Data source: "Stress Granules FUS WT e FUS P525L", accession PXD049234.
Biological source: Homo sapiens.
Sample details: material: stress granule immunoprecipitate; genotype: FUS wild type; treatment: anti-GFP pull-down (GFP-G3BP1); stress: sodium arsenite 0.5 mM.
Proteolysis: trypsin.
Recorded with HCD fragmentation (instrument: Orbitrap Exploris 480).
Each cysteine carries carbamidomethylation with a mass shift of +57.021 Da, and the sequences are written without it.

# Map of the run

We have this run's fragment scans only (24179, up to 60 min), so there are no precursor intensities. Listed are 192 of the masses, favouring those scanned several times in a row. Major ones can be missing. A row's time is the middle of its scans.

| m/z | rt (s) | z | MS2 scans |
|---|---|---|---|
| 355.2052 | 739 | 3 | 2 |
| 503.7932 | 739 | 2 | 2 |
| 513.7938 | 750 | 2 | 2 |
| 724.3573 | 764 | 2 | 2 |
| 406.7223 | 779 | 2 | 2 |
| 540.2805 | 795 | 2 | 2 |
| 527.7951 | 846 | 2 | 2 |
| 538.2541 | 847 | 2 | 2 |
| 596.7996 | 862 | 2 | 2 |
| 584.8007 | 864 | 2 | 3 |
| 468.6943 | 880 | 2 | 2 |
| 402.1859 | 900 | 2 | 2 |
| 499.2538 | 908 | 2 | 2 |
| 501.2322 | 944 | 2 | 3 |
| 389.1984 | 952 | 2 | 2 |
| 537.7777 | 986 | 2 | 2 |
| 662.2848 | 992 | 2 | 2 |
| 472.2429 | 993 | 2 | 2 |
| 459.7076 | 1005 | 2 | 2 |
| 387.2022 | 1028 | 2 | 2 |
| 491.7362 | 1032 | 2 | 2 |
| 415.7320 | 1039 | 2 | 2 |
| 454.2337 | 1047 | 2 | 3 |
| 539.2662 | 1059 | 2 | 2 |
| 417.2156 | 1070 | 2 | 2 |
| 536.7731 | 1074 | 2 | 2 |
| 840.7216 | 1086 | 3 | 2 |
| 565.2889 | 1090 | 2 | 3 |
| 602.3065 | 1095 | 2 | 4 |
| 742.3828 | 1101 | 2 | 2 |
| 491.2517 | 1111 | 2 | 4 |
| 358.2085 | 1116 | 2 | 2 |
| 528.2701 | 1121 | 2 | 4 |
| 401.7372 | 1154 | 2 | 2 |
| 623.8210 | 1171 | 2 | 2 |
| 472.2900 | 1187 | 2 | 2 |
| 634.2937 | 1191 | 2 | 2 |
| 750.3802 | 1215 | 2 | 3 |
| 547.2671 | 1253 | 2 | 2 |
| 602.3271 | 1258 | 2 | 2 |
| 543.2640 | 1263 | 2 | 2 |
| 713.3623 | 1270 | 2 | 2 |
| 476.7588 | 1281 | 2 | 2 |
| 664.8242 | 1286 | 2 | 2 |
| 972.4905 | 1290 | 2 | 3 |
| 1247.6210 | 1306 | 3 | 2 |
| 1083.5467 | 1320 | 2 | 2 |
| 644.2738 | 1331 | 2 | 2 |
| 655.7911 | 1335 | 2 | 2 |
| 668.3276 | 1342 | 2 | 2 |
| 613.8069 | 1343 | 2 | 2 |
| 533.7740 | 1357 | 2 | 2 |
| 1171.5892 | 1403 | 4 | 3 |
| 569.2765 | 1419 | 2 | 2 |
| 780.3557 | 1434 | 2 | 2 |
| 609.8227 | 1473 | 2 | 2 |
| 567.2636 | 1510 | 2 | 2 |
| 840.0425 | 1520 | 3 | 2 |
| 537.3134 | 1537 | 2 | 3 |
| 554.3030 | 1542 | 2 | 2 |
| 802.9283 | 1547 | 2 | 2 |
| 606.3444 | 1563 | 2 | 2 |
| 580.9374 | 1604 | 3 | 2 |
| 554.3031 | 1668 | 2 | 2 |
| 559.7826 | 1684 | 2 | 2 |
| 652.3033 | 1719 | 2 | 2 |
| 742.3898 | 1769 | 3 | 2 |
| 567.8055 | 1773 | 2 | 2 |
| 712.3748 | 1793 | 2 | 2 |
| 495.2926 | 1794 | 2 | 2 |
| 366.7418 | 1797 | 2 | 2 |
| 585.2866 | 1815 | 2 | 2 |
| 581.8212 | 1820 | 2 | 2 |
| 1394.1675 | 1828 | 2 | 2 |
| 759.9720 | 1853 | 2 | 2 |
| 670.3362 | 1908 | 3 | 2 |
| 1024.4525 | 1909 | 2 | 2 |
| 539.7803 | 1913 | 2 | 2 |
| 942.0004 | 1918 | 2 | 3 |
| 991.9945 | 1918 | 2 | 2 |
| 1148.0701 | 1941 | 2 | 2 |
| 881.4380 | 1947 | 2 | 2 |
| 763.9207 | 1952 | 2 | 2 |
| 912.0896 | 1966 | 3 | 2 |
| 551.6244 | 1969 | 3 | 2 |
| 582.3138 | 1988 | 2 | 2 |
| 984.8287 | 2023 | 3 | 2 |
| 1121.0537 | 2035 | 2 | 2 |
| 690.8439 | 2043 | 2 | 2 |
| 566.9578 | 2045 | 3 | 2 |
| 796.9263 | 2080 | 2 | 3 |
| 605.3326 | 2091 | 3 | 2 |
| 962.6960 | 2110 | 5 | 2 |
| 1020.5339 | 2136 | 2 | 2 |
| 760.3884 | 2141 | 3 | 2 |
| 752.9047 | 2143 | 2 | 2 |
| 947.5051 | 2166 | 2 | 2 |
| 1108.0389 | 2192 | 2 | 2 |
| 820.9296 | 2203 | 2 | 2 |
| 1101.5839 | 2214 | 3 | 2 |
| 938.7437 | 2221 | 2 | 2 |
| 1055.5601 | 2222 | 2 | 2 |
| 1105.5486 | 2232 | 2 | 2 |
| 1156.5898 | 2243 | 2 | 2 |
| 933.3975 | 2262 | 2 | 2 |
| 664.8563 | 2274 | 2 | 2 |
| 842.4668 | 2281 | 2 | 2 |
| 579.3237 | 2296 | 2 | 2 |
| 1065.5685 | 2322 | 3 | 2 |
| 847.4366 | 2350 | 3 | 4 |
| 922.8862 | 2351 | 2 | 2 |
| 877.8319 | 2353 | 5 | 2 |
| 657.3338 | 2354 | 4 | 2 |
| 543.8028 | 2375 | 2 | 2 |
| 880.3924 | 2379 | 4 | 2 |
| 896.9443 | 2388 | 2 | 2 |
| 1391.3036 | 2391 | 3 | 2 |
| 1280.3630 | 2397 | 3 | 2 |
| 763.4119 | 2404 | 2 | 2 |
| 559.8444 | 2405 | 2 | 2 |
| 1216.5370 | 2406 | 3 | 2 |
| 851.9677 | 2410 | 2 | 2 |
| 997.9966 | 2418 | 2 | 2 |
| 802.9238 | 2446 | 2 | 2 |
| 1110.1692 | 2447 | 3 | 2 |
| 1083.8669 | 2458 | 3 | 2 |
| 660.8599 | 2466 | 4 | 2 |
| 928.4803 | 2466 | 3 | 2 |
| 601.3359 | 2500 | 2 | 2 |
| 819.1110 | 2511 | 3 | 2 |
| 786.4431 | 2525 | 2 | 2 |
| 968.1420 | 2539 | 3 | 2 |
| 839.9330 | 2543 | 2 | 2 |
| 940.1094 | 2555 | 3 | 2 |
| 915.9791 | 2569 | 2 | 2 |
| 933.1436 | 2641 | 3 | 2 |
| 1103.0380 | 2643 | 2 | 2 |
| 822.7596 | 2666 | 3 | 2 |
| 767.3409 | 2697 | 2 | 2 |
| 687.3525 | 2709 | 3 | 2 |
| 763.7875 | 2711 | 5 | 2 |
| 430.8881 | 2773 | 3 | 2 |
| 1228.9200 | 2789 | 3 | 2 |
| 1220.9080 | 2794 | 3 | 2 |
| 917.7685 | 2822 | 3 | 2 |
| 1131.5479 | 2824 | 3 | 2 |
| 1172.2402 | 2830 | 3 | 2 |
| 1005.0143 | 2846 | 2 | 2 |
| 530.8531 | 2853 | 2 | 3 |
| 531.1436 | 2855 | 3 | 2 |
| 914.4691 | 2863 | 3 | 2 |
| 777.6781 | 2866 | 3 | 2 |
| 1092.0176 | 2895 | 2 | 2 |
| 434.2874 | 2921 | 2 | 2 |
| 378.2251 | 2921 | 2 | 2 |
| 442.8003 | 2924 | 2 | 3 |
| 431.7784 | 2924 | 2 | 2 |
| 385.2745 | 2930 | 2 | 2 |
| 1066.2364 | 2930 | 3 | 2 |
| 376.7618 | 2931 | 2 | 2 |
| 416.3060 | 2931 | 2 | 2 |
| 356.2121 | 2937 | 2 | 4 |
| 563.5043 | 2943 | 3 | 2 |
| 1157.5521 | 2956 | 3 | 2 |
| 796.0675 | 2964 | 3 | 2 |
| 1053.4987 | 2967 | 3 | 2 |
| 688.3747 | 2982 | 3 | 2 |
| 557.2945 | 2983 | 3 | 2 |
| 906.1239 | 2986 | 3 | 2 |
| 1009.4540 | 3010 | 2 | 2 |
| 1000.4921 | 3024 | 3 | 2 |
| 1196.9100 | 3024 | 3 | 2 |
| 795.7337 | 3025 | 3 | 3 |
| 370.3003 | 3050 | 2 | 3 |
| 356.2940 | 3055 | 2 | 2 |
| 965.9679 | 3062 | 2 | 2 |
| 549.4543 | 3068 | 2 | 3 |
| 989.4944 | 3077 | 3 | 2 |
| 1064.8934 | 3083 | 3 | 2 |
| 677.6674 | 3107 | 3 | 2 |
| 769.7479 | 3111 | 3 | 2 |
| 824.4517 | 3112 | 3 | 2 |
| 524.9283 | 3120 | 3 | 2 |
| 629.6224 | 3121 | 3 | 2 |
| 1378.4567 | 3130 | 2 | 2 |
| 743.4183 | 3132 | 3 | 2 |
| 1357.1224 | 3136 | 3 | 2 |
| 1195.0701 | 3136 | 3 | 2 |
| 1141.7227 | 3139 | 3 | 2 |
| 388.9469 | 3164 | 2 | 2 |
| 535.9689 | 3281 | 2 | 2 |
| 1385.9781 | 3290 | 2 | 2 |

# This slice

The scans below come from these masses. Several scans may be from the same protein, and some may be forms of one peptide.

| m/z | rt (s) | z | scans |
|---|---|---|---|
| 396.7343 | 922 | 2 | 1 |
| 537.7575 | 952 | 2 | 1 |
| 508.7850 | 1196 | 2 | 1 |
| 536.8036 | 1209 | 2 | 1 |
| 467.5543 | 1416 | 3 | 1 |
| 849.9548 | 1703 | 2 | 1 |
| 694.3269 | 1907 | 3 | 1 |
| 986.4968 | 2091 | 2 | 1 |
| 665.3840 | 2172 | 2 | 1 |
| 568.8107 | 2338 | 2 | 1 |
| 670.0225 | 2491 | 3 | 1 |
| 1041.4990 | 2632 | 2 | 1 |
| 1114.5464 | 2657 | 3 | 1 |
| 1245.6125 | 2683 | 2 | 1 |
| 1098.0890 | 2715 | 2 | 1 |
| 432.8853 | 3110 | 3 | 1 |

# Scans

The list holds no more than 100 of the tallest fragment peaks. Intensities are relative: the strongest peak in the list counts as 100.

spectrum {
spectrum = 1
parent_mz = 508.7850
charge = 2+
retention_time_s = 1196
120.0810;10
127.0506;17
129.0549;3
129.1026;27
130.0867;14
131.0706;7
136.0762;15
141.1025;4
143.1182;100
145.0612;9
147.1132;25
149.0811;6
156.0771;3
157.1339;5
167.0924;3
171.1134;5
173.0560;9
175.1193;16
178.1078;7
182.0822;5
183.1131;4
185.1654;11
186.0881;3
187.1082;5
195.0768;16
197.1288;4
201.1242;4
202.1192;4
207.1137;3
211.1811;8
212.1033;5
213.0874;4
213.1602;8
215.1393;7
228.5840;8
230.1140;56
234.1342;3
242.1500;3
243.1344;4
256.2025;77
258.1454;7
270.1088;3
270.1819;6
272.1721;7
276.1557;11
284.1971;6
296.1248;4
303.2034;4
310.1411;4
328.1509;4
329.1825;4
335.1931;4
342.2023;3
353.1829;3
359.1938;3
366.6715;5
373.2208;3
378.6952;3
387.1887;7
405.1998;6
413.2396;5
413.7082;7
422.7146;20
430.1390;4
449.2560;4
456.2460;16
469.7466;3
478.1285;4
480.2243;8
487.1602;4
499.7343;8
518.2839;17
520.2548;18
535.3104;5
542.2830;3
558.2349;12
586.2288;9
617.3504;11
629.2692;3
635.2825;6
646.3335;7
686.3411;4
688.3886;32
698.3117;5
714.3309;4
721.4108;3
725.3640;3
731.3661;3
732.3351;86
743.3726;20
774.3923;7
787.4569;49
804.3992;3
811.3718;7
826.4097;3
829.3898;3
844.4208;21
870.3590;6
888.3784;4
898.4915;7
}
Annotation: 147.1132 -> y_1 +K | 276.1557 -> y_2 +E | 405.1998 -> y_3 +E | 518.2839 -> y_4 +L | 617.3504 -> y_5 +V | 688.3886 -> y_6 +A | 787.4569 -> y_7 +V | 230.1140 -> b_2 +TQ | 329.1825 -> b_3 +V | 129.1026 -> y_1-H2O | 130.0867 -> y_1-NH3 | 258.1454 -> y_2-H2O | 387.1887 -> y_3-H2O | 898.4915 -> y_8-NH3 | 449.2560 -> y_8-H2O 2+ | 212.1033 -> b_2-H2O | 213.0874 -> b_2-NH3 | 202.1192 -> a_2 | 270.1819 -> VAV internal | 284.1971 -> AVL internal | 342.2023 -> VLE internal | 413.2396 -> AVLE internal
Shortlist: {"TQVAVLEEK": "99%"}
Source protein: Centriolin (CNTRL, Q7Z7A1)

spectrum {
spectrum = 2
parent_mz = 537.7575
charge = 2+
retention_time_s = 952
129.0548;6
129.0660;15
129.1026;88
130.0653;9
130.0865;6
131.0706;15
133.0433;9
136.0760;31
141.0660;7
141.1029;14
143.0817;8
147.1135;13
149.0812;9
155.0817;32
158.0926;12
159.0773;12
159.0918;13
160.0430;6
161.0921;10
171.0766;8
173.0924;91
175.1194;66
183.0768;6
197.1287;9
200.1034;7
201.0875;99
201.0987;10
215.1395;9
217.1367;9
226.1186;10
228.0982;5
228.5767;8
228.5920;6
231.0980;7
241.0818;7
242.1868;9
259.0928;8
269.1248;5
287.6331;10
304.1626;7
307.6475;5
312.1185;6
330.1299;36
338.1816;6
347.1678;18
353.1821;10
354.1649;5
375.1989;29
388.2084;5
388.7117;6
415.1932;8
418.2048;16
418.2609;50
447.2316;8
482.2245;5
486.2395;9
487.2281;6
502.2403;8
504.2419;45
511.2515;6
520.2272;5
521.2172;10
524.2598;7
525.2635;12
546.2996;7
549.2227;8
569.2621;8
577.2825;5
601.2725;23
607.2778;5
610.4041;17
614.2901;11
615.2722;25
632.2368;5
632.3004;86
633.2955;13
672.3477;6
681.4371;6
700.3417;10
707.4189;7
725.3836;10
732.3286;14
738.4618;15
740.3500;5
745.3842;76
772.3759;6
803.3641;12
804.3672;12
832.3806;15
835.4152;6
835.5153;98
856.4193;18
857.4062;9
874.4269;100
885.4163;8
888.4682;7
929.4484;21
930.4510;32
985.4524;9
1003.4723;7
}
Annotation: 175.1194 -> y_1 +R | 304.1626 -> y_2 +E | 375.1989 -> y_3 +A | 504.2419 -> y_4 +E | 632.3004 -> y_5 +Q | 745.3842 -> y_6 +L | 874.4269 -> y_7 +E | 1003.4723 -> y_8 +E | 502.2403 -> y_8 2+ | 201.0875 -> b_2 +AE | 330.1299 -> b_3 +E | 158.0926 -> y_1-NH3 | 614.2901 -> y_5-H2O | 615.2722 -> y_5-NH3 | 307.6475 -> y_5-H2O 2+ | 856.4193 -> y_7-H2O | 857.4062 -> y_7-NH3 | 985.4524 -> y_8-H2O | 183.0768 -> b_2-H2O | 312.1185 -> b_3-H2O | 173.0924 -> a_2 | 231.0980 -> EE-CO internal | 241.0818 -> EE-H2O internal | 259.0928 -> EE internal
Shortlist: {"AEELQEAER": "99%"}
Source protein: Centriolin (CNTRL, Q7Z7A1)

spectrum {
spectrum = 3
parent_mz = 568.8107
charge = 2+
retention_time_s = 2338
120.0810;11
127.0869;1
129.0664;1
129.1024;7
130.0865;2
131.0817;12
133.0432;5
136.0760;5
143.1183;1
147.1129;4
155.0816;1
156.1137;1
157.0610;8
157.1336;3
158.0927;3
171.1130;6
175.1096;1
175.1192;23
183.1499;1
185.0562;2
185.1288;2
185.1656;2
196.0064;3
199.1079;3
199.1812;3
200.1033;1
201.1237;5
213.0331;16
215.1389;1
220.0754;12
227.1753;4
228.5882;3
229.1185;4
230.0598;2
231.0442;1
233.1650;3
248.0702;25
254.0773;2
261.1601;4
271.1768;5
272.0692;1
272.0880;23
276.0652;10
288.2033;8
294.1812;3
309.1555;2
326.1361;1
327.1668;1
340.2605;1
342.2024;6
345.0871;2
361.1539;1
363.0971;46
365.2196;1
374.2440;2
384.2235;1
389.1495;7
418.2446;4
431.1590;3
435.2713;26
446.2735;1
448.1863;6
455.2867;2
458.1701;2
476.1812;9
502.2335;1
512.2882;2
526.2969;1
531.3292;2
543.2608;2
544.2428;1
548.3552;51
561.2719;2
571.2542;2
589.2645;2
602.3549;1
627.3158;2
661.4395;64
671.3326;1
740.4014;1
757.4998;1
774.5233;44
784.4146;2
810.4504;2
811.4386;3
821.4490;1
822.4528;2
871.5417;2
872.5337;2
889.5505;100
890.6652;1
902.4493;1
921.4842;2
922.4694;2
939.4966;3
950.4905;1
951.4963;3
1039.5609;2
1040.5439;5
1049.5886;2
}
Annotation: 175.1192 -> y_1 +R | 288.2033 -> y_2 +L | 435.2713 -> y_3 +F | 548.3552 -> y_4 +L | 661.4395 -> y_5 +L | 774.5233 -> y_6 +L | 889.5505 -> y_7 +D | 1049.5886 -> y_8 +C | 248.0702 -> b_2 +SC | 363.0971 -> b_3 +D | 476.1812 -> b_4 +L | 589.2645 -> b_5 +L | 158.0927 -> y_1-NH3 | 271.1768 -> y_2-NH3 | 418.2446 -> y_3-NH3 | 531.3292 -> y_4-NH3 | 757.4998 -> y_6-NH3 | 871.5417 -> y_7-H2O | 230.0598 -> b_2-H2O | 345.0871 -> b_3-H2O | 458.1701 -> b_4-H2O | 571.2542 -> b_5-H2O | 220.0754 -> a_2 | 448.1863 -> a_4 | 561.2719 -> a_5 | 199.1812 -> LL-CO internal | 201.1237 -> DL-CO internal | 227.1753 -> LL internal | 229.1185 -> DL internal | 233.1650 -> LF-CO internal | 261.1601 -> LF internal | 276.0652 -> CD internal | 340.2605 -> LLL internal | 342.2024 -> DLL internal | 374.2440 -> LLF internal | 389.1495 -> CDL internal | 455.2867 -> DLLL internal | 502.2335 -> CDLL internal | 120.0810 -> Imm-F | 133.0432 -> Imm-C(cam)
Shortlist: {"SCDLLLFLR": "99%"}
Source protein: Integrator complex assembly factor BRAT1 (BRAT1, Q6PJG6)

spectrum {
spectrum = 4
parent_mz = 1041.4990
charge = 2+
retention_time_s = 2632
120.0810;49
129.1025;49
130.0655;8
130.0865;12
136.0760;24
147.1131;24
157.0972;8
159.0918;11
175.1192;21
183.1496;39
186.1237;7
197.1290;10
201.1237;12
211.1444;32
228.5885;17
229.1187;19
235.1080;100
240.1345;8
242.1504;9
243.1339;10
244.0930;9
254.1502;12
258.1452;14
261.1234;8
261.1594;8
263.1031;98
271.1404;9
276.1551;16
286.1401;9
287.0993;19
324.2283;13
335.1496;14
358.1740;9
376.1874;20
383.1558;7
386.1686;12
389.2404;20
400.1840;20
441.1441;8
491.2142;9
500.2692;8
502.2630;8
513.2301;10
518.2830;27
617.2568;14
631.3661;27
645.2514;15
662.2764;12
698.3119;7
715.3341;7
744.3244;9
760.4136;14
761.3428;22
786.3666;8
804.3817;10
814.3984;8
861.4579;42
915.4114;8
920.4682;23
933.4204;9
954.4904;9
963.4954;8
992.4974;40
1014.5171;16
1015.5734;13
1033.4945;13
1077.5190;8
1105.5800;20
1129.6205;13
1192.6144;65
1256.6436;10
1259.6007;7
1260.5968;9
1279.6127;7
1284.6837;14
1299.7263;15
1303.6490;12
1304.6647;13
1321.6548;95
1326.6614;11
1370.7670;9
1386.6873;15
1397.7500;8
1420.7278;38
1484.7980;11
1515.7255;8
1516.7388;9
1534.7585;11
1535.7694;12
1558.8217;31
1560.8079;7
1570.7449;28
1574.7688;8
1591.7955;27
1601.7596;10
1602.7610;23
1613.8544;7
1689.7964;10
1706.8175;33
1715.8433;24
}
Annotation: 147.1131 -> y_1 +K | 276.1551 -> y_2 +E | 389.2404 -> y_3 +I | 518.2830 -> y_4 +E | 631.3661 -> y_5 +L | 760.4136 -> y_6 +E | 861.4579 -> y_7 +T | 992.4974 -> y_8 +M | 1105.5800 -> y_9 +L | 1192.6144 -> y_10 +S | 1321.6548 -> y_11 +E | 1420.7278 -> y_12 +V | 1534.7585 -> y_13 +N | 1591.7955 -> y_14 +G | 1706.8175 -> y_15 +D | 263.1031 -> b_2 +DF | 376.1874 -> b_3 +I | 491.2142 -> b_4 +D | 662.2764 -> b_6 +GN | 761.3428 -> b_7 +V | 129.1025 -> y_1-H2O | 130.0865 -> y_1-NH3 | 258.1452 -> y_2-H2O | 500.2692 -> y_4-H2O | 1303.6490 -> y_11-H2O | 1574.7688 -> y_14-NH3 | 1689.7964 -> y_15-NH3 | 358.1740 -> b_3-H2O | 645.2514 -> b_6-NH3 | 744.3244 -> b_7-NH3 | 235.1080 -> a_2 | 201.1237 -> SL internal | 229.1187 -> ID internal | 243.1339 -> EL internal | 261.1594 -> FI internal | 271.1404 -> GNV internal | 286.1401 -> IDG internal | 287.0993 -> DGN internal | 386.1686 -> DGNV internal | 400.1840 -> IDGN internal | 120.0810 -> Imm-F | 1535.7694 -> y_13 13C
Shortlist: {"DFIDGNVESLMTELEIEK": "99%"}
Source protein: Centriolin (CNTRL, Q7Z7A1)

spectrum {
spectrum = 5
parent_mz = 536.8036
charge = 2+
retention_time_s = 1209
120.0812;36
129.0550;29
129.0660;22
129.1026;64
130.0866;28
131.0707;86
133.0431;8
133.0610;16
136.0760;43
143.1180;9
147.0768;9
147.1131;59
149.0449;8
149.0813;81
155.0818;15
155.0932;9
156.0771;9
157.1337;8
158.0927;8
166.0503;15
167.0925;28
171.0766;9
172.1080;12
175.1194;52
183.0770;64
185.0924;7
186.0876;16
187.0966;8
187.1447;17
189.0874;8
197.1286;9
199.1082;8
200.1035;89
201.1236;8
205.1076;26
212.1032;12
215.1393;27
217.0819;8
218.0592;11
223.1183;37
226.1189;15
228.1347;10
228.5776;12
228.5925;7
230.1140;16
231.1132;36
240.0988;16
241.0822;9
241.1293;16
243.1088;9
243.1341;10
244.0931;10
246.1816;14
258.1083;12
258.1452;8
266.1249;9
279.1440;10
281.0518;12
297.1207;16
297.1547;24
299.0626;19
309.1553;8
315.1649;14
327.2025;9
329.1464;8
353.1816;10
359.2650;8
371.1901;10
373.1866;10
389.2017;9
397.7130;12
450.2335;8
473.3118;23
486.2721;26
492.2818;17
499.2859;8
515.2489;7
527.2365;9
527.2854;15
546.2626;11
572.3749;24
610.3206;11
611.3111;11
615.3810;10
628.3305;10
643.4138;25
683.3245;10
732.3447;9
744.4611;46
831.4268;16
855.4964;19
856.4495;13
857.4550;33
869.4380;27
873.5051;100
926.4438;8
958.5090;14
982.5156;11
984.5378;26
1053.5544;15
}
Annotation: 147.1131 -> y_1 +K | 246.1816 -> y_2 +V | 359.2650 -> y_3 +L | 473.3118 -> y_4 +N | 572.3749 -> y_5 +V | 643.4138 -> y_6 +A | 744.4611 -> y_7 +T | 873.5051 -> y_8 +E | 200.1035 -> b_2 +AQ | 329.1464 -> b_3 +E | 129.1026 -> y_1-H2O | 130.0866 -> y_1-NH3 | 855.4964 -> y_8-H2O | 984.5378 -> y_9-NH3 | 492.2818 -> y_9-H2O 2+ | 183.0770 -> b_2-NH3 | 172.1080 -> a_2 | 327.2025 -> VNL internal
Shortlist: {"AQETAVNLVK": "99%"}
Source protein: Centriolin (CNTRL, Q7Z7A1)

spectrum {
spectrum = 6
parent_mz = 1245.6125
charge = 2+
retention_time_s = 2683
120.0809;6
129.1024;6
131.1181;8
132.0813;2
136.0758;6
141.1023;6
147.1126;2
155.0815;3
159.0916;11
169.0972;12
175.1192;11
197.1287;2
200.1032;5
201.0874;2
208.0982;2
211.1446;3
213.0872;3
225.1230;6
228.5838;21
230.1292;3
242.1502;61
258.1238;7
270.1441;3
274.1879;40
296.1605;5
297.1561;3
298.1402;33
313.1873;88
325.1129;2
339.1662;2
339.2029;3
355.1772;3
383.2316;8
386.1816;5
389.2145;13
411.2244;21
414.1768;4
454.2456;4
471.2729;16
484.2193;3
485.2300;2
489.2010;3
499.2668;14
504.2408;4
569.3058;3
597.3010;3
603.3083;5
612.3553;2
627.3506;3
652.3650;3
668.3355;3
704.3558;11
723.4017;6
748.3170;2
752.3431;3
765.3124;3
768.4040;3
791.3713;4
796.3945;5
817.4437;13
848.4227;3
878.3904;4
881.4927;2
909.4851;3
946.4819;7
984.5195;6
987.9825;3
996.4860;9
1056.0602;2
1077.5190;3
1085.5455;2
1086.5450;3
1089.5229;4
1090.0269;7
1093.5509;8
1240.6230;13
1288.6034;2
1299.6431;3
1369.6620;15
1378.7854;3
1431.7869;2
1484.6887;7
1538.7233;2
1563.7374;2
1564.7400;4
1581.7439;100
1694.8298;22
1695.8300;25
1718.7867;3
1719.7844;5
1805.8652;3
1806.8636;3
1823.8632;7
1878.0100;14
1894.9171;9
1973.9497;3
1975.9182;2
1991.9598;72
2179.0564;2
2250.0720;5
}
Annotation: 175.1192 -> y_1 +R | 274.1879 -> y_2 +V | 389.2145 -> y_3 +D | 504.2408 -> y_4 +D | 603.3083 -> y_5 +V | 704.3558 -> y_6 +T | 817.4437 -> y_7 +L | 946.4819 -> y_8 +E | 1093.5509 -> y_9 +F | 1240.6230 -> y_10 +F | 1369.6620 -> y_11 +E | 1484.6887 -> y_12 +D | 1581.7439 -> y_13 +P | 791.3713 -> y_13 2+ | 1694.8298 -> y_14 +L | 1823.8632 -> y_15 +E | 1894.9171 -> y_16 +A | 1991.9598 -> y_17 +P | 996.4860 -> y_17 2+ | 1089.5229 -> y_18 2+ +W | 242.1502 -> b_2 +LQ | 313.1873 -> b_3 +A | 499.2668 -> b_4 +W | 796.3945 -> b_7 +PAE | 909.4851 -> b_8 +L | 1563.7374 -> y_13-H2O | 1805.8652 -> y_15-H2O | 1973.9497 -> y_17-H2O | 225.1230 -> b_2-NH3 | 296.1605 -> b_3-NH3 | 471.2729 -> a_4 | 768.4040 -> a_7 | 881.4927 -> a_8 | 141.1023 -> PA-CO internal | 169.0972 -> PA internal | 200.1032 -> QA internal | 201.0874 -> AE internal | 211.1446 -> LP internal | 213.0872 -> PD internal | 230.1292 -> AW-CO internal | 258.1238 -> AW internal | 298.1402 -> PAE internal | 355.1772 -> AWP internal | 386.1816 -> QAW internal | 411.2244 -> PAEL internal | 484.2193 -> WPAE internal | 489.2010 -> PDEF internal | 765.3124 -> PDEFFE internal | 120.0809 -> Imm-F | 159.0916 -> Imm-W | 1090.0269 -> y_18 2+ 13C | 1564.7400 -> y_13-H2O 13C | 1695.8300 -> y_14 13C | 1806.8636 -> y_15-H2O 13C
Shortlist: {"LQAWPAELPDEFFELTVDDVR": "99%"}
Source protein: Tether containing UBX domain for GLUT4 (ASPSCR1, Q9BZE9)

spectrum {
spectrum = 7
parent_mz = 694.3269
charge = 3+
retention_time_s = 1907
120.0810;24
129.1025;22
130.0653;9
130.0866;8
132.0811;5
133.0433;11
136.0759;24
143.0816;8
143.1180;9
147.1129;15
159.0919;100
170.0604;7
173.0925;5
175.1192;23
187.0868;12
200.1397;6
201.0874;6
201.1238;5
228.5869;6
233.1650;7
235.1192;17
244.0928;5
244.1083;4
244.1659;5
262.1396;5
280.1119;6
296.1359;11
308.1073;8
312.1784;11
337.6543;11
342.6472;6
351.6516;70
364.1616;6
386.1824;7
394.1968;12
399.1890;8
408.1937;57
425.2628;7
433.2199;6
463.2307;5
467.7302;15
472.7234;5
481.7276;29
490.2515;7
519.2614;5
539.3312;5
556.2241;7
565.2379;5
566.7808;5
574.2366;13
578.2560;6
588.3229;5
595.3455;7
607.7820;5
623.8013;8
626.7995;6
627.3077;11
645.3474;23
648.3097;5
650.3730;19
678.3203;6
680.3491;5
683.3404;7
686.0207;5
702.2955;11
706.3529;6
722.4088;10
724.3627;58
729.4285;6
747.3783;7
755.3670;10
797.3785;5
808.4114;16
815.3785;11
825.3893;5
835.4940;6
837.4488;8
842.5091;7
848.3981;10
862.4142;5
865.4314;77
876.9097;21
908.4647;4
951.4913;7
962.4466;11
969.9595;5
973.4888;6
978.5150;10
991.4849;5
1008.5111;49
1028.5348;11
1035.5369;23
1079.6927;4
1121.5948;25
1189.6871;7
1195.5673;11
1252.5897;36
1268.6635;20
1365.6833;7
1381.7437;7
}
Annotation: 175.1192 -> y_1 +R | 312.1784 -> y_2 +H | 425.2628 -> y_3 +L | 588.3229 -> y_4 +Y | 645.3474 -> y_5 +G | 808.4114 -> y_6 +Y | 865.4314 -> y_7 +G | 433.2199 -> y_7 2+ | 978.5150 -> y_8 +I | 1035.5369 -> y_9 +G | 1195.5673 -> y_10 +C | 1252.5897 -> y_11 +G | 626.7995 -> y_11 2+ | 1365.6833 -> y_12 +L | 683.3404 -> y_12 2+ | 755.3670 -> y_14 2+ +GS | 848.3981 -> y_16 2+ +GE | 876.9097 -> y_17 2+ +G | 143.0816 -> b_2 +AA | 386.1824 -> b_4 +WG | 244.0928 -> GGE internal | 133.0433 -> Imm-C(cam) | 136.0759 -> Imm-Y | 159.0919 -> Imm-W
Shortlist: {"AAWGGEGSLGCGIGYGYLHR": "99%"}
Source protein: Golgi reassembly-stacking protein 1 (GORASP1, Q9BQQ3)

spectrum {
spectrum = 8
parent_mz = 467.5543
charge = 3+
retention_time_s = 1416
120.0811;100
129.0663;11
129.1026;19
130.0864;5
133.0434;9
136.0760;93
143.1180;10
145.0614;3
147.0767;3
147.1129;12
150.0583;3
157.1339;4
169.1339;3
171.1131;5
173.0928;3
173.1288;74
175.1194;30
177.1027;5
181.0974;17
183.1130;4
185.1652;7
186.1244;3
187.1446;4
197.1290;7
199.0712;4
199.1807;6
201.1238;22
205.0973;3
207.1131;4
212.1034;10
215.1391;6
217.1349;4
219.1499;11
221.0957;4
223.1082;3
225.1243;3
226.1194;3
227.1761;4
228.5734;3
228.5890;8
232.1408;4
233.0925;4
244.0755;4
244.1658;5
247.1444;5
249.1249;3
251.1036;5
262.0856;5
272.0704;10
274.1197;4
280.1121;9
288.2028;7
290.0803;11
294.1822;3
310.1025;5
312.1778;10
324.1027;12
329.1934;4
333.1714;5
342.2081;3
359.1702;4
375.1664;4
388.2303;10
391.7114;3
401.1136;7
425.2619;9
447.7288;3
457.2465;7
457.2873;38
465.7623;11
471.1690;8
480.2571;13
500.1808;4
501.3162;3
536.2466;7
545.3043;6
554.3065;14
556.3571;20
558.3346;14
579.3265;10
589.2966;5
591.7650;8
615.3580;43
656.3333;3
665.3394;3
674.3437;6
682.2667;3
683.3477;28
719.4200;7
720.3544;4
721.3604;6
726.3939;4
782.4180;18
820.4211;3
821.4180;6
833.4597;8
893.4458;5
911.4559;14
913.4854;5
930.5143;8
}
Annotation: 175.1194 -> y_1 +R | 312.1778 -> y_2 +H | 425.2619 -> y_3 +L | 554.3065 -> y_4 +E | 683.3477 -> y_5 +E | 782.4180 -> y_6 +V | 391.7114 -> y_6 2+ | 911.4559 -> y_7 +E | 536.2466 -> y_8 2+ +C | 201.1238 -> b_2 +SL | 665.3394 -> y_5-H2O | 333.1714 -> y_5-H2O 2+ | 893.4458 -> y_7-H2O | 591.7650 -> y_9-H2O 2+ | 183.1130 -> b_2-H2O | 173.1288 -> a_2 | 133.0434 -> Imm-C(cam)
Shortlist: {"SLECEVEELHR": "99%"}
Source protein: Centriolin (CNTRL, Q7Z7A1)

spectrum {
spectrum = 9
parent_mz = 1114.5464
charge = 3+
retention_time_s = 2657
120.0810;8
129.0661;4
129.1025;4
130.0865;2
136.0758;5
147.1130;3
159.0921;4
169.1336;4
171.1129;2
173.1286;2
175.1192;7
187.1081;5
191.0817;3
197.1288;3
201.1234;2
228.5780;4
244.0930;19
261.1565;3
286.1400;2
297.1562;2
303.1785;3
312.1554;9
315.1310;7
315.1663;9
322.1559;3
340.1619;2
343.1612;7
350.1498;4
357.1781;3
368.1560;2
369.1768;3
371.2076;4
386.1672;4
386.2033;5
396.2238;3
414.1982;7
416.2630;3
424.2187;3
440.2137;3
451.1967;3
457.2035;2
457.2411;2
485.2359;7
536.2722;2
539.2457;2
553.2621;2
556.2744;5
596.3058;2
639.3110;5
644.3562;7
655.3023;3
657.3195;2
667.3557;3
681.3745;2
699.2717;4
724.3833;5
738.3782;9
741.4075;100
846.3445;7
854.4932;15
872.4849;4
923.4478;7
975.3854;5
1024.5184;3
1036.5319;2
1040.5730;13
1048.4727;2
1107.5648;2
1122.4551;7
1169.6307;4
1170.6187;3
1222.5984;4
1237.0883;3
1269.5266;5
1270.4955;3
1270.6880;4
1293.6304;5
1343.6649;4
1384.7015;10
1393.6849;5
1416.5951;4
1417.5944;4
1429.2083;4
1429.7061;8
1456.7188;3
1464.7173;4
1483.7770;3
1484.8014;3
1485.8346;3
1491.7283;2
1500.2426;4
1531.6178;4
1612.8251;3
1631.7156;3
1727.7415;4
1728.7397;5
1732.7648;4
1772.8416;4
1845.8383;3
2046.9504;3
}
Annotation: 175.1192 -> y_1 +R | 303.1785 -> y_2 +Q | 416.2630 -> y_3 +L | 644.3562 -> y_5 +PM | 741.4075 -> y_6 +P | 371.2076 -> y_6 2+ | 854.4932 -> y_7 +L | 1040.5730 -> y_8 +W | 1384.7015 -> y_11 +NTE | 1483.7770 -> y_12 +V | 1612.8251 -> y_13 +E | 1772.8416 -> y_14 +C | 1237.0883 -> y_20 2+ | 1293.6304 -> y_21 2+ +L | 1393.6849 -> y_23 2+ +TV | 1429.2083 -> y_24 2+ +A | 1464.7173 -> y_25 2+ +A | 1500.2426 -> y_26 2+ +A | 129.0661 -> b_2 +GA | 244.0930 -> b_3 +D | 343.1612 -> b_4 +V | 414.1982 -> b_5 +A | 485.2359 -> b_6 +A | 556.2744 -> b_7 +A | 657.3195 -> b_8 +T | 724.3833 -> y_6-NH3 | 1491.7283 -> y_26-NH3 2+ | 639.3110 -> b_8-H2O | 738.3782 -> b_9-H2O | 315.1663 -> a_4 | 386.2033 -> a_5 | 457.2411 -> a_6 | 171.1129 -> VA internal | 173.1286 -> TV-CO internal | 201.1234 -> TV internal | 286.1400 -> ADV internal | 357.1781 -> ADVA internal | 120.0810 -> Imm-F | 159.0921 -> Imm-W | 1429.7061 -> y_24 2+ 13C
Shortlist: {"GADVAAATVLTFLDSHCEVNTEWLPPMLQR": "99%"}
Source protein: Polypeptide N-acetylgalactosaminyltransferase 16 (GALNT16, Q8N428)

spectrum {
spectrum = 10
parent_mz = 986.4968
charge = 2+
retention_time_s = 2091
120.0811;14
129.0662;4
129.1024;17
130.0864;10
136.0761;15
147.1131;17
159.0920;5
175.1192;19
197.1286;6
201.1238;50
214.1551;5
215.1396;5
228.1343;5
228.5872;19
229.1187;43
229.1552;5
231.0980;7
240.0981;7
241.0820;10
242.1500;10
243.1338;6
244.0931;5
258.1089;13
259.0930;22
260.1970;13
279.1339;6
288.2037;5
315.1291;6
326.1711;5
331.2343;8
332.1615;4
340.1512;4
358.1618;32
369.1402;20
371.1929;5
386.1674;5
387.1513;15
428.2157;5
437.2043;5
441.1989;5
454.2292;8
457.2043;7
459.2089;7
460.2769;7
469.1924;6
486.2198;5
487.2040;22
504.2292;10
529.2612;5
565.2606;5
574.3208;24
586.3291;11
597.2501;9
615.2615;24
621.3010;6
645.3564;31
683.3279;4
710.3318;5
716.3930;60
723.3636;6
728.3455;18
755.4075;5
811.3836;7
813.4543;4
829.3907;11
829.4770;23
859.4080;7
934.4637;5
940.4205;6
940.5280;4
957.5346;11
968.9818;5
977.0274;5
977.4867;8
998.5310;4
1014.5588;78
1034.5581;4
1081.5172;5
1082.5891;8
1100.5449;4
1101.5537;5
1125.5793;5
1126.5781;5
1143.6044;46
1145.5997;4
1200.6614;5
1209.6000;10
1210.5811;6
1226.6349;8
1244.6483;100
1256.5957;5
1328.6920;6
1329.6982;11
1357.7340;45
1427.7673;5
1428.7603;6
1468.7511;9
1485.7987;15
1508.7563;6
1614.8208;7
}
Annotation: 147.1131 -> y_1 +K | 260.1970 -> y_2 +L | 331.2343 -> y_3 +A | 460.2769 -> y_4 +E | 574.3208 -> y_5 +N | 645.3564 -> y_6 +A | 716.3930 -> y_7 +A | 829.4770 -> y_8 +I | 957.5346 -> y_9 +Q | 1014.5588 -> y_10 +G | 1143.6044 -> y_11 +E | 1244.6483 -> y_12 +T | 1357.7340 -> y_13 +L | 1485.7987 -> y_14 +Q | 1614.8208 -> y_15 +E | 229.1187 -> b_2 +DL | 358.1618 -> b_3 +E | 487.2040 -> b_4 +E | 615.2615 -> b_5 +Q | 728.3455 -> b_6 +L | 829.3907 -> b_7 +T | 1256.5957 -> b_11 | 129.1024 -> y_1-H2O | 130.0864 -> y_1-NH3 | 1126.5781 -> y_11-NH3 | 1226.6349 -> y_12-H2O | 1468.7511 -> y_14-NH3 | 340.1512 -> b_3-H2O | 469.1924 -> b_4-H2O | 597.2501 -> b_5-H2O | 710.3318 -> b_6-H2O | 811.3836 -> b_7-H2O | 940.4205 -> b_8-H2O | 201.1238 -> a_2 | 459.2089 -> a_4 | 977.4867 -> prec-H2O 2+ | 197.1286 -> LT-H2O internal | 214.1551 -> QL-CO internal | 215.1396 -> LT internal | 231.0980 -> TE internal | 240.0981 -> EQ-H2O internal | 241.0820 -> EE-H2O internal | 242.1500 -> QL internal | 243.1338 -> LE internal | 244.0931 -> NE internal | 258.1089 -> EQ internal | 259.0930 -> EE internal | 315.1291 -> EGQ internal | 369.1402 -> EEQ-H2O internal | 371.1929 -> EQL internal | 386.1674 -> AANE internal | 387.1513 -> EEQ internal | 428.2157 -> EGQI internal
Shortlist: {"DLEEQLTEGQIAANEALK": "99%"}
Source protein: Centriolin (CNTRL, Q7Z7A1)

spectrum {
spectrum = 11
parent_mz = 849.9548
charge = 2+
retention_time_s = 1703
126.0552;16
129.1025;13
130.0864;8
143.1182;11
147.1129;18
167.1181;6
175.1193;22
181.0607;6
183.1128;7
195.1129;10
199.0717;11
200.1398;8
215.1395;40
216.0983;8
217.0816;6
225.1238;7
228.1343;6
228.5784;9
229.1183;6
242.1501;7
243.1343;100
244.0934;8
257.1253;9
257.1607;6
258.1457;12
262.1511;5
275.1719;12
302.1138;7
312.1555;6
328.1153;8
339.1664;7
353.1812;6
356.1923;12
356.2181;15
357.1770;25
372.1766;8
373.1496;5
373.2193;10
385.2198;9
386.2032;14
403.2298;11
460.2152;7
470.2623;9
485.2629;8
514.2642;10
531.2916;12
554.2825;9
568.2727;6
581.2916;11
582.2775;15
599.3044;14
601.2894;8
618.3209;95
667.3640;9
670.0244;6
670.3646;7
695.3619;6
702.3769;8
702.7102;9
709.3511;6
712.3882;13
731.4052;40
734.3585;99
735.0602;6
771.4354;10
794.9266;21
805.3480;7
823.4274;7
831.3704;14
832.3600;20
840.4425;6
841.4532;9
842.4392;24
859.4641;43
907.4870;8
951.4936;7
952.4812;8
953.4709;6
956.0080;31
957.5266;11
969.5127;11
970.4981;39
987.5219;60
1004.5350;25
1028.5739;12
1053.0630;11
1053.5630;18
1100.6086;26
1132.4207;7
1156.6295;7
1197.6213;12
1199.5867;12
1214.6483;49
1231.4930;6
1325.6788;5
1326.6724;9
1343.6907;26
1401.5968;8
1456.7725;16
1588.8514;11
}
Annotation: 147.1129 -> y_1 +K | 275.1719 -> y_2 +Q | 403.2298 -> y_3 +Q | 531.2916 -> y_4 +Q | 618.3209 -> y_5 +S | 731.4052 -> y_6 +I | 859.4641 -> y_7 +Q | 987.5219 -> y_8 +Q | 1100.6086 -> y_9 +L | 1214.6483 -> y_10 +N | 1343.6907 -> y_11 +E | 1456.7725 -> y_12 +L | 243.1343 -> b_2 +LE | 356.2181 -> b_3 +L | 485.2629 -> b_4 +E | 599.3044 -> b_5 +N | 712.3882 -> b_6 +L | 840.4425 -> b_7 +Q | 129.1025 -> y_1-H2O | 130.0864 -> y_1-NH3 | 257.1607 -> y_2-H2O | 258.1457 -> y_2-NH3 | 385.2198 -> y_3-H2O | 386.2032 -> y_3-NH3 | 514.2642 -> y_4-NH3 | 601.2894 -> y_5-NH3 | 842.4392 -> y_7-NH3 | 969.5127 -> y_8-H2O | 970.4981 -> y_8-NH3 | 1197.6213 -> y_10-NH3 | 1325.6788 -> y_11-H2O | 1326.6724 -> y_11-NH3 | 225.1238 -> b_2-H2O | 581.2916 -> b_5-H2O | 582.2775 -> b_5-NH3 | 695.3619 -> b_6-NH3 | 823.4274 -> b_7-NH3 | 215.1395 -> a_2 | 200.1398 -> NL-CO internal | 216.0983 -> SQ internal | 228.1343 -> NL internal | 242.1501 -> LQ internal | 244.0934 -> EN internal | 257.1253 -> QQ internal | 339.1664 -> LEN-H2O internal | 356.1923 -> NLQ internal | 357.1770 -> LEN internal | 372.1766 -> ELE internal | 470.2623 -> LENL internal
Shortlist: {"LELENLQQISQQQK": "99%"}
Source protein: Centriolin (CNTRL, Q7Z7A1)

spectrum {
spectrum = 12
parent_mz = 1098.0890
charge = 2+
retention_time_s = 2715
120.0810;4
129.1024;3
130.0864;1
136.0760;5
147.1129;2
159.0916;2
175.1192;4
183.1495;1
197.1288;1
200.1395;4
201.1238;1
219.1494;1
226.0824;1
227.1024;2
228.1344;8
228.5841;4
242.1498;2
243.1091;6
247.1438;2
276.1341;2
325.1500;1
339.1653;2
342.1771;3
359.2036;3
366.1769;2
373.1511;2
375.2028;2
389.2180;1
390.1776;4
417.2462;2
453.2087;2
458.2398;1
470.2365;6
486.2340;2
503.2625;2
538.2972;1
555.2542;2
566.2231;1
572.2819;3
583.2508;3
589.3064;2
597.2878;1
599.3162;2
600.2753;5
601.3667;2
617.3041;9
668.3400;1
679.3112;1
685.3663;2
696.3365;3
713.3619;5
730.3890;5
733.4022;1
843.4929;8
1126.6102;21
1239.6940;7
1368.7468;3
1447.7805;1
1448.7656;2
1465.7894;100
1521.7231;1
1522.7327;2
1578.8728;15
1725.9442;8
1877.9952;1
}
Annotation: 175.1192 -> y_1 +R | 417.2462 -> y_3 +LE | 601.3667 -> y_5 +AI | 843.4929 -> y_7 +LE | 1126.6102 -> y_10 +PAD | 1239.6940 -> y_11 +L | 1368.7468 -> y_12 +E | 733.4022 -> y_13 2+ +P | 1578.8728 -> y_14 +L | 1725.9442 -> y_15 +F | 228.1344 -> b_2 +NL | 342.1771 -> b_3 +N | 470.2365 -> b_4 +Q | 617.3041 -> b_5 +F | 730.3890 -> b_6 +L | 325.1500 -> b_3-NH3 | 453.2087 -> b_4-NH3 | 600.2753 -> b_5-NH3 | 713.3619 -> b_6-NH3 | 200.1395 -> a_2 | 589.3064 -> a_5 | 227.1024 -> PE internal | 243.1091 -> NQ internal | 276.1341 -> QF internal | 389.2180 -> QFL internal | 390.1776 -> NQF internal | 503.2625 -> LNQF internal | 597.2878 -> PADLEA internal | 120.0810 -> Imm-F
Shortlist: {"NLNQFLPELPADLEAILER": "99%"}
Source protein: Centriolin (CNTRL, Q7Z7A1)

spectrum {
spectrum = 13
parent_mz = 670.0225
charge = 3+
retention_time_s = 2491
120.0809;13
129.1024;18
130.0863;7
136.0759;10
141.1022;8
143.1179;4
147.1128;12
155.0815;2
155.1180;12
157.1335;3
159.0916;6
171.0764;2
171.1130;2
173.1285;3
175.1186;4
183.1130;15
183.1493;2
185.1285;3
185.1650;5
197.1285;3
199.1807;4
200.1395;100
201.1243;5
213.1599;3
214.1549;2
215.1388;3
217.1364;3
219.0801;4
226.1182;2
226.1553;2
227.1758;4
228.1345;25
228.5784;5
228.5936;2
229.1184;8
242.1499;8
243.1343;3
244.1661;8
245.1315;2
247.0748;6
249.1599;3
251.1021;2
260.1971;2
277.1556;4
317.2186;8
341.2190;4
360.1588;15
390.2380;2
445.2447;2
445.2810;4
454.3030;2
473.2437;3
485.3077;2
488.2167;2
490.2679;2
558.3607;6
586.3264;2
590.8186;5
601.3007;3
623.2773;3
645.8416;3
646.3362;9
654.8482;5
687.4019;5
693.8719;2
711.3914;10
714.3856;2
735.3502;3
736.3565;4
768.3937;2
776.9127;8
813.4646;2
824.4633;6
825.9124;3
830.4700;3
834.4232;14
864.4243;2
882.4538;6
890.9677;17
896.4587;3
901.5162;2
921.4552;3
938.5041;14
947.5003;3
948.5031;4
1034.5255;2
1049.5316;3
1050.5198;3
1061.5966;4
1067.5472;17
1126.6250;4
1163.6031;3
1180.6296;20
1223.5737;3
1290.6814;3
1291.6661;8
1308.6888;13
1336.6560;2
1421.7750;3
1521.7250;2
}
Annotation: 147.1128 -> y_1 +K | 260.1971 -> y_2 +L | 317.2186 -> y_3 +G | 445.2810 -> y_4 +Q | 558.3607 -> y_5 +L | 687.4019 -> y_6 +E | 824.4633 -> y_7 +H | 938.5041 -> y_8 +N | 1067.5472 -> y_9 +E | 1180.6296 -> y_10 +L | 590.8186 -> y_10 2+ | 1308.6888 -> y_11 +Q | 654.8482 -> y_11 2+ | 1421.7750 -> y_12 +L | 711.3914 -> y_12 2+ | 776.9127 -> y_13 2+ +M | 834.4232 -> y_14 2+ +D | 890.9677 -> y_15 2+ +L | 947.5003 -> y_16 2+ +I | 228.1345 -> b_2 +NI | 341.2190 -> b_3 +L | 129.1024 -> y_1-H2O | 130.0863 -> y_1-NH3 | 1049.5316 -> y_9-H2O | 1050.5198 -> y_9-NH3 | 1163.6031 -> y_10-NH3 | 1290.6814 -> y_11-H2O | 1291.6661 -> y_11-NH3 | 645.8416 -> y_11-H2O 2+ | 646.3362 -> y_11-NH3 2+ | 768.3937 -> y_13-NH3 2+ | 825.9124 -> y_14-NH3 2+ | 882.4538 -> y_15-NH3 2+ | 200.1395 -> a_2 | 143.1179 -> GL-CO internal | 171.1130 -> GL internal | 199.1807 -> IL-CO internal | 201.1243 -> LD-CO internal | 214.1549 -> LQ-CO internal | 215.1388 -> LE-CO internal | 217.1364 -> ML-CO internal | 219.0801 -> DM-CO internal | 227.1758 -> IL internal | 229.1184 -> LD internal | 242.1499 -> LQ internal | 243.1343 -> LE internal | 245.1315 -> ML internal | 247.0748 -> DM internal | 360.1588 -> LDM internal | 473.2437 -> ILDM internal | 488.2167 -> DMLQ internal
Shortlist: {"NILDMLQLENHELQGLK": "99%"}
Source protein: Centriolin (CNTRL, Q7Z7A1)

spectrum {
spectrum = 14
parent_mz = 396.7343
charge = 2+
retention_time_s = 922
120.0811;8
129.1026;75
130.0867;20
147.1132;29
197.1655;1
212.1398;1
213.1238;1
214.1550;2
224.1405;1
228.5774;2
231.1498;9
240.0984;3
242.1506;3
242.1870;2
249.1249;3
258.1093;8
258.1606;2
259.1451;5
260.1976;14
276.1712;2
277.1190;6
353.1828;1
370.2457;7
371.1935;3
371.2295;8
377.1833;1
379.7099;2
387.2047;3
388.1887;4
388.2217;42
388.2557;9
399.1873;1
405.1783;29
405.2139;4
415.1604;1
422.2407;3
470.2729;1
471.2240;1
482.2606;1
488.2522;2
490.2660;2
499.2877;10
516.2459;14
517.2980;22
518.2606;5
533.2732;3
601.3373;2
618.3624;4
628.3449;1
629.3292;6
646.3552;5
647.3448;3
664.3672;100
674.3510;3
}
Annotation: 147.1132 -> y_1 +K | 260.1976 -> y_2 +L | 388.2557 -> y_4 +GA | 517.2980 -> y_5 +E | 664.3672 -> y_6 +F | 276.1712 -> b_2 +KF | 405.2139 -> b_3 +E | 533.2732 -> b_5 +GA | 646.3552 -> b_6 +L | 129.1026 -> y_1-H2O | 130.0867 -> y_1-NH3 | 242.1870 -> y_2-H2O | 370.2457 -> y_4-H2O | 371.2295 -> y_4-NH3 | 499.2877 -> y_5-H2O | 647.3448 -> y_6-NH3 | 258.1606 -> b_2-H2O | 259.1451 -> b_2-NH3 | 387.2047 -> b_3-H2O | 388.1887 -> b_3-NH3 | 516.2459 -> b_5-NH3 | 628.3449 -> b_6-H2O | 629.3292 -> b_6-NH3 | 618.3624 -> a_6 | 388.2217 -> prec-NH3 2+ | 240.0984 -> EGA-H2O internal | 242.1506 -> GAL internal | 249.1249 -> FE-CO internal | 258.1093 -> EGA internal | 277.1190 -> FE internal | 371.1935 -> EGAL internal | 405.1783 -> FEGA internal | 120.0811 -> Imm-F
Shortlist: {"KFEGALK": "70%"}

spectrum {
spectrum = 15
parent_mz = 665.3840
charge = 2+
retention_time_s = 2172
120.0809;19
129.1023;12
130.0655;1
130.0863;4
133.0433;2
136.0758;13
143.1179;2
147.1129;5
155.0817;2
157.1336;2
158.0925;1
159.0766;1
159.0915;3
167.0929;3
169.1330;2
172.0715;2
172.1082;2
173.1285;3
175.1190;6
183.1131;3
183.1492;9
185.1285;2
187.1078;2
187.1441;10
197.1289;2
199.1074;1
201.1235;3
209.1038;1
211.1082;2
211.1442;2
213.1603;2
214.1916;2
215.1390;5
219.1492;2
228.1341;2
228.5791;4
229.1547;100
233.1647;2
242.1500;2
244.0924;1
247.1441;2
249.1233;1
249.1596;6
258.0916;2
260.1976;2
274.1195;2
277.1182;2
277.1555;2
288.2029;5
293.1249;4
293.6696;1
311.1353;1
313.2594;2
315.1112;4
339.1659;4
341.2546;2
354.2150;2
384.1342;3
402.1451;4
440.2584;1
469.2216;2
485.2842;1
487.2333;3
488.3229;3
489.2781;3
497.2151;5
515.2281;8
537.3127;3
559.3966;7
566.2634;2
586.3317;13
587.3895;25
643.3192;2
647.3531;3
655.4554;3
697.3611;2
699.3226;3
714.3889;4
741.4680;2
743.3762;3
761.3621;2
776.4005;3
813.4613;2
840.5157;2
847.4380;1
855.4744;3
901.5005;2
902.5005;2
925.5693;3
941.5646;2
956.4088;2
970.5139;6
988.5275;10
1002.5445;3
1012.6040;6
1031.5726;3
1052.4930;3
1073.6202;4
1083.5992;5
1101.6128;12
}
Annotation: 229.1547 -> y_2 +PL | 743.3762 -> y_7 | 341.2546 -> b_3 +KIV | 488.3229 -> b_4 +F | 587.3895 -> b_5 +V | 741.4680 -> b_7 +PG | 901.5005 -> b_8 +C | 988.5275 -> b_9 +S | 1101.6128 -> b_10 +I | 211.1442 -> y_2-H2O | 970.5139 -> b_9-H2O | 1083.5992 -> b_10-H2O | 214.1916 -> a_2 | 313.2594 -> a_3 | 559.3966 -> a_5 | 1073.6202 -> a_10 | 155.0817 -> PG internal | 169.1330 -> VP-CO internal | 173.1285 -> SI-CO internal | 183.1131 -> SI-H2O internal | 197.1289 -> VP internal | 201.1235 -> SI internal | 213.1603 -> IV internal | 219.1492 -> VF-CO internal | 247.1441 -> VF internal | 315.1112 -> PGC internal | 402.1451 -> PGCS internal | 515.2281 -> PGCSI internal | 120.0809 -> Imm-F | 133.0433 -> Imm-C(cam) | 902.5005 -> b_8 13C
Shortlist: {"KIVFVPGCSIPL": "99%"}
Source protein: Arginine--tRNA ligase, cytoplasmic (RARS1, P54136)

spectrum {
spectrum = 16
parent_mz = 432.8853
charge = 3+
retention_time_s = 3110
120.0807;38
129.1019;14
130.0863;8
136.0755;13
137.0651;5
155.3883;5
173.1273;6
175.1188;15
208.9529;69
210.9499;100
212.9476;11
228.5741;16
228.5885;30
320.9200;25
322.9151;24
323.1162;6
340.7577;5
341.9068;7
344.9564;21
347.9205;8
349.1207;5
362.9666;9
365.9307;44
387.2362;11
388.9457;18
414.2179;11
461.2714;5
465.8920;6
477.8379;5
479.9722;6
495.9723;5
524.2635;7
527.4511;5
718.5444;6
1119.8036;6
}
Annotation: nothing assigned
Shortlist: no peptide assigned

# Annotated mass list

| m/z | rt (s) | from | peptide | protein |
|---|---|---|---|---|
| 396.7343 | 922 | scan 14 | KFEGALK (uncertain) | - |
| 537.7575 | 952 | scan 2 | AEELQEAER | CNTRL |
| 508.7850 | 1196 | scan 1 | TQVAVLEEK | CNTRL |
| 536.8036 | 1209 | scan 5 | AQETAVNLVK | CNTRL |
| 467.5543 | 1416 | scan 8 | SLECEVEELHR | CNTRL |
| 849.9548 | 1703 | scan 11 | LELENLQQISQQQK | CNTRL |
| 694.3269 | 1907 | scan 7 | AAWGGEGSLGCGIGYGYLHR | GORASP1 |
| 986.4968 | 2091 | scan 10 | DLEEQLTEGQIAANEALK | CNTRL |
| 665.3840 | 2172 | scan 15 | KIVFVPGCSIPL | RARS1 |
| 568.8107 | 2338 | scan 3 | SCDLLLFLR | BRAT1 |
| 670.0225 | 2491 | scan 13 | NILDMLQLENHELQGLK | CNTRL |
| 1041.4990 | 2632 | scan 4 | DFIDGNVESLMTELEIEK | CNTRL |
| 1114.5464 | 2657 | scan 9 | GADVAAATVLTFLDSHCEVNTEWLPPMLQR | GALNT16 |
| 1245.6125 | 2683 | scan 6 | LQAWPAELPDEFFELTVDDVR | ASPSCR1 |
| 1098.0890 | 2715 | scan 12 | NLNQFLPELPADLEAILER | CNTRL |
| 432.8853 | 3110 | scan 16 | unknown | - |

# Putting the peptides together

- Scans 1, 2, 4, 5, 8, 10, 11, 12 and 13: 9 peptides of Centriolin (CNTRL, Q7Z7A1). These scans cover residues 594-611, 1016-1024, 1372-1382, 1392-1409, 1484-1493, 1700-1716, 1729-1751 and 2174-2192 of its 2325 residues.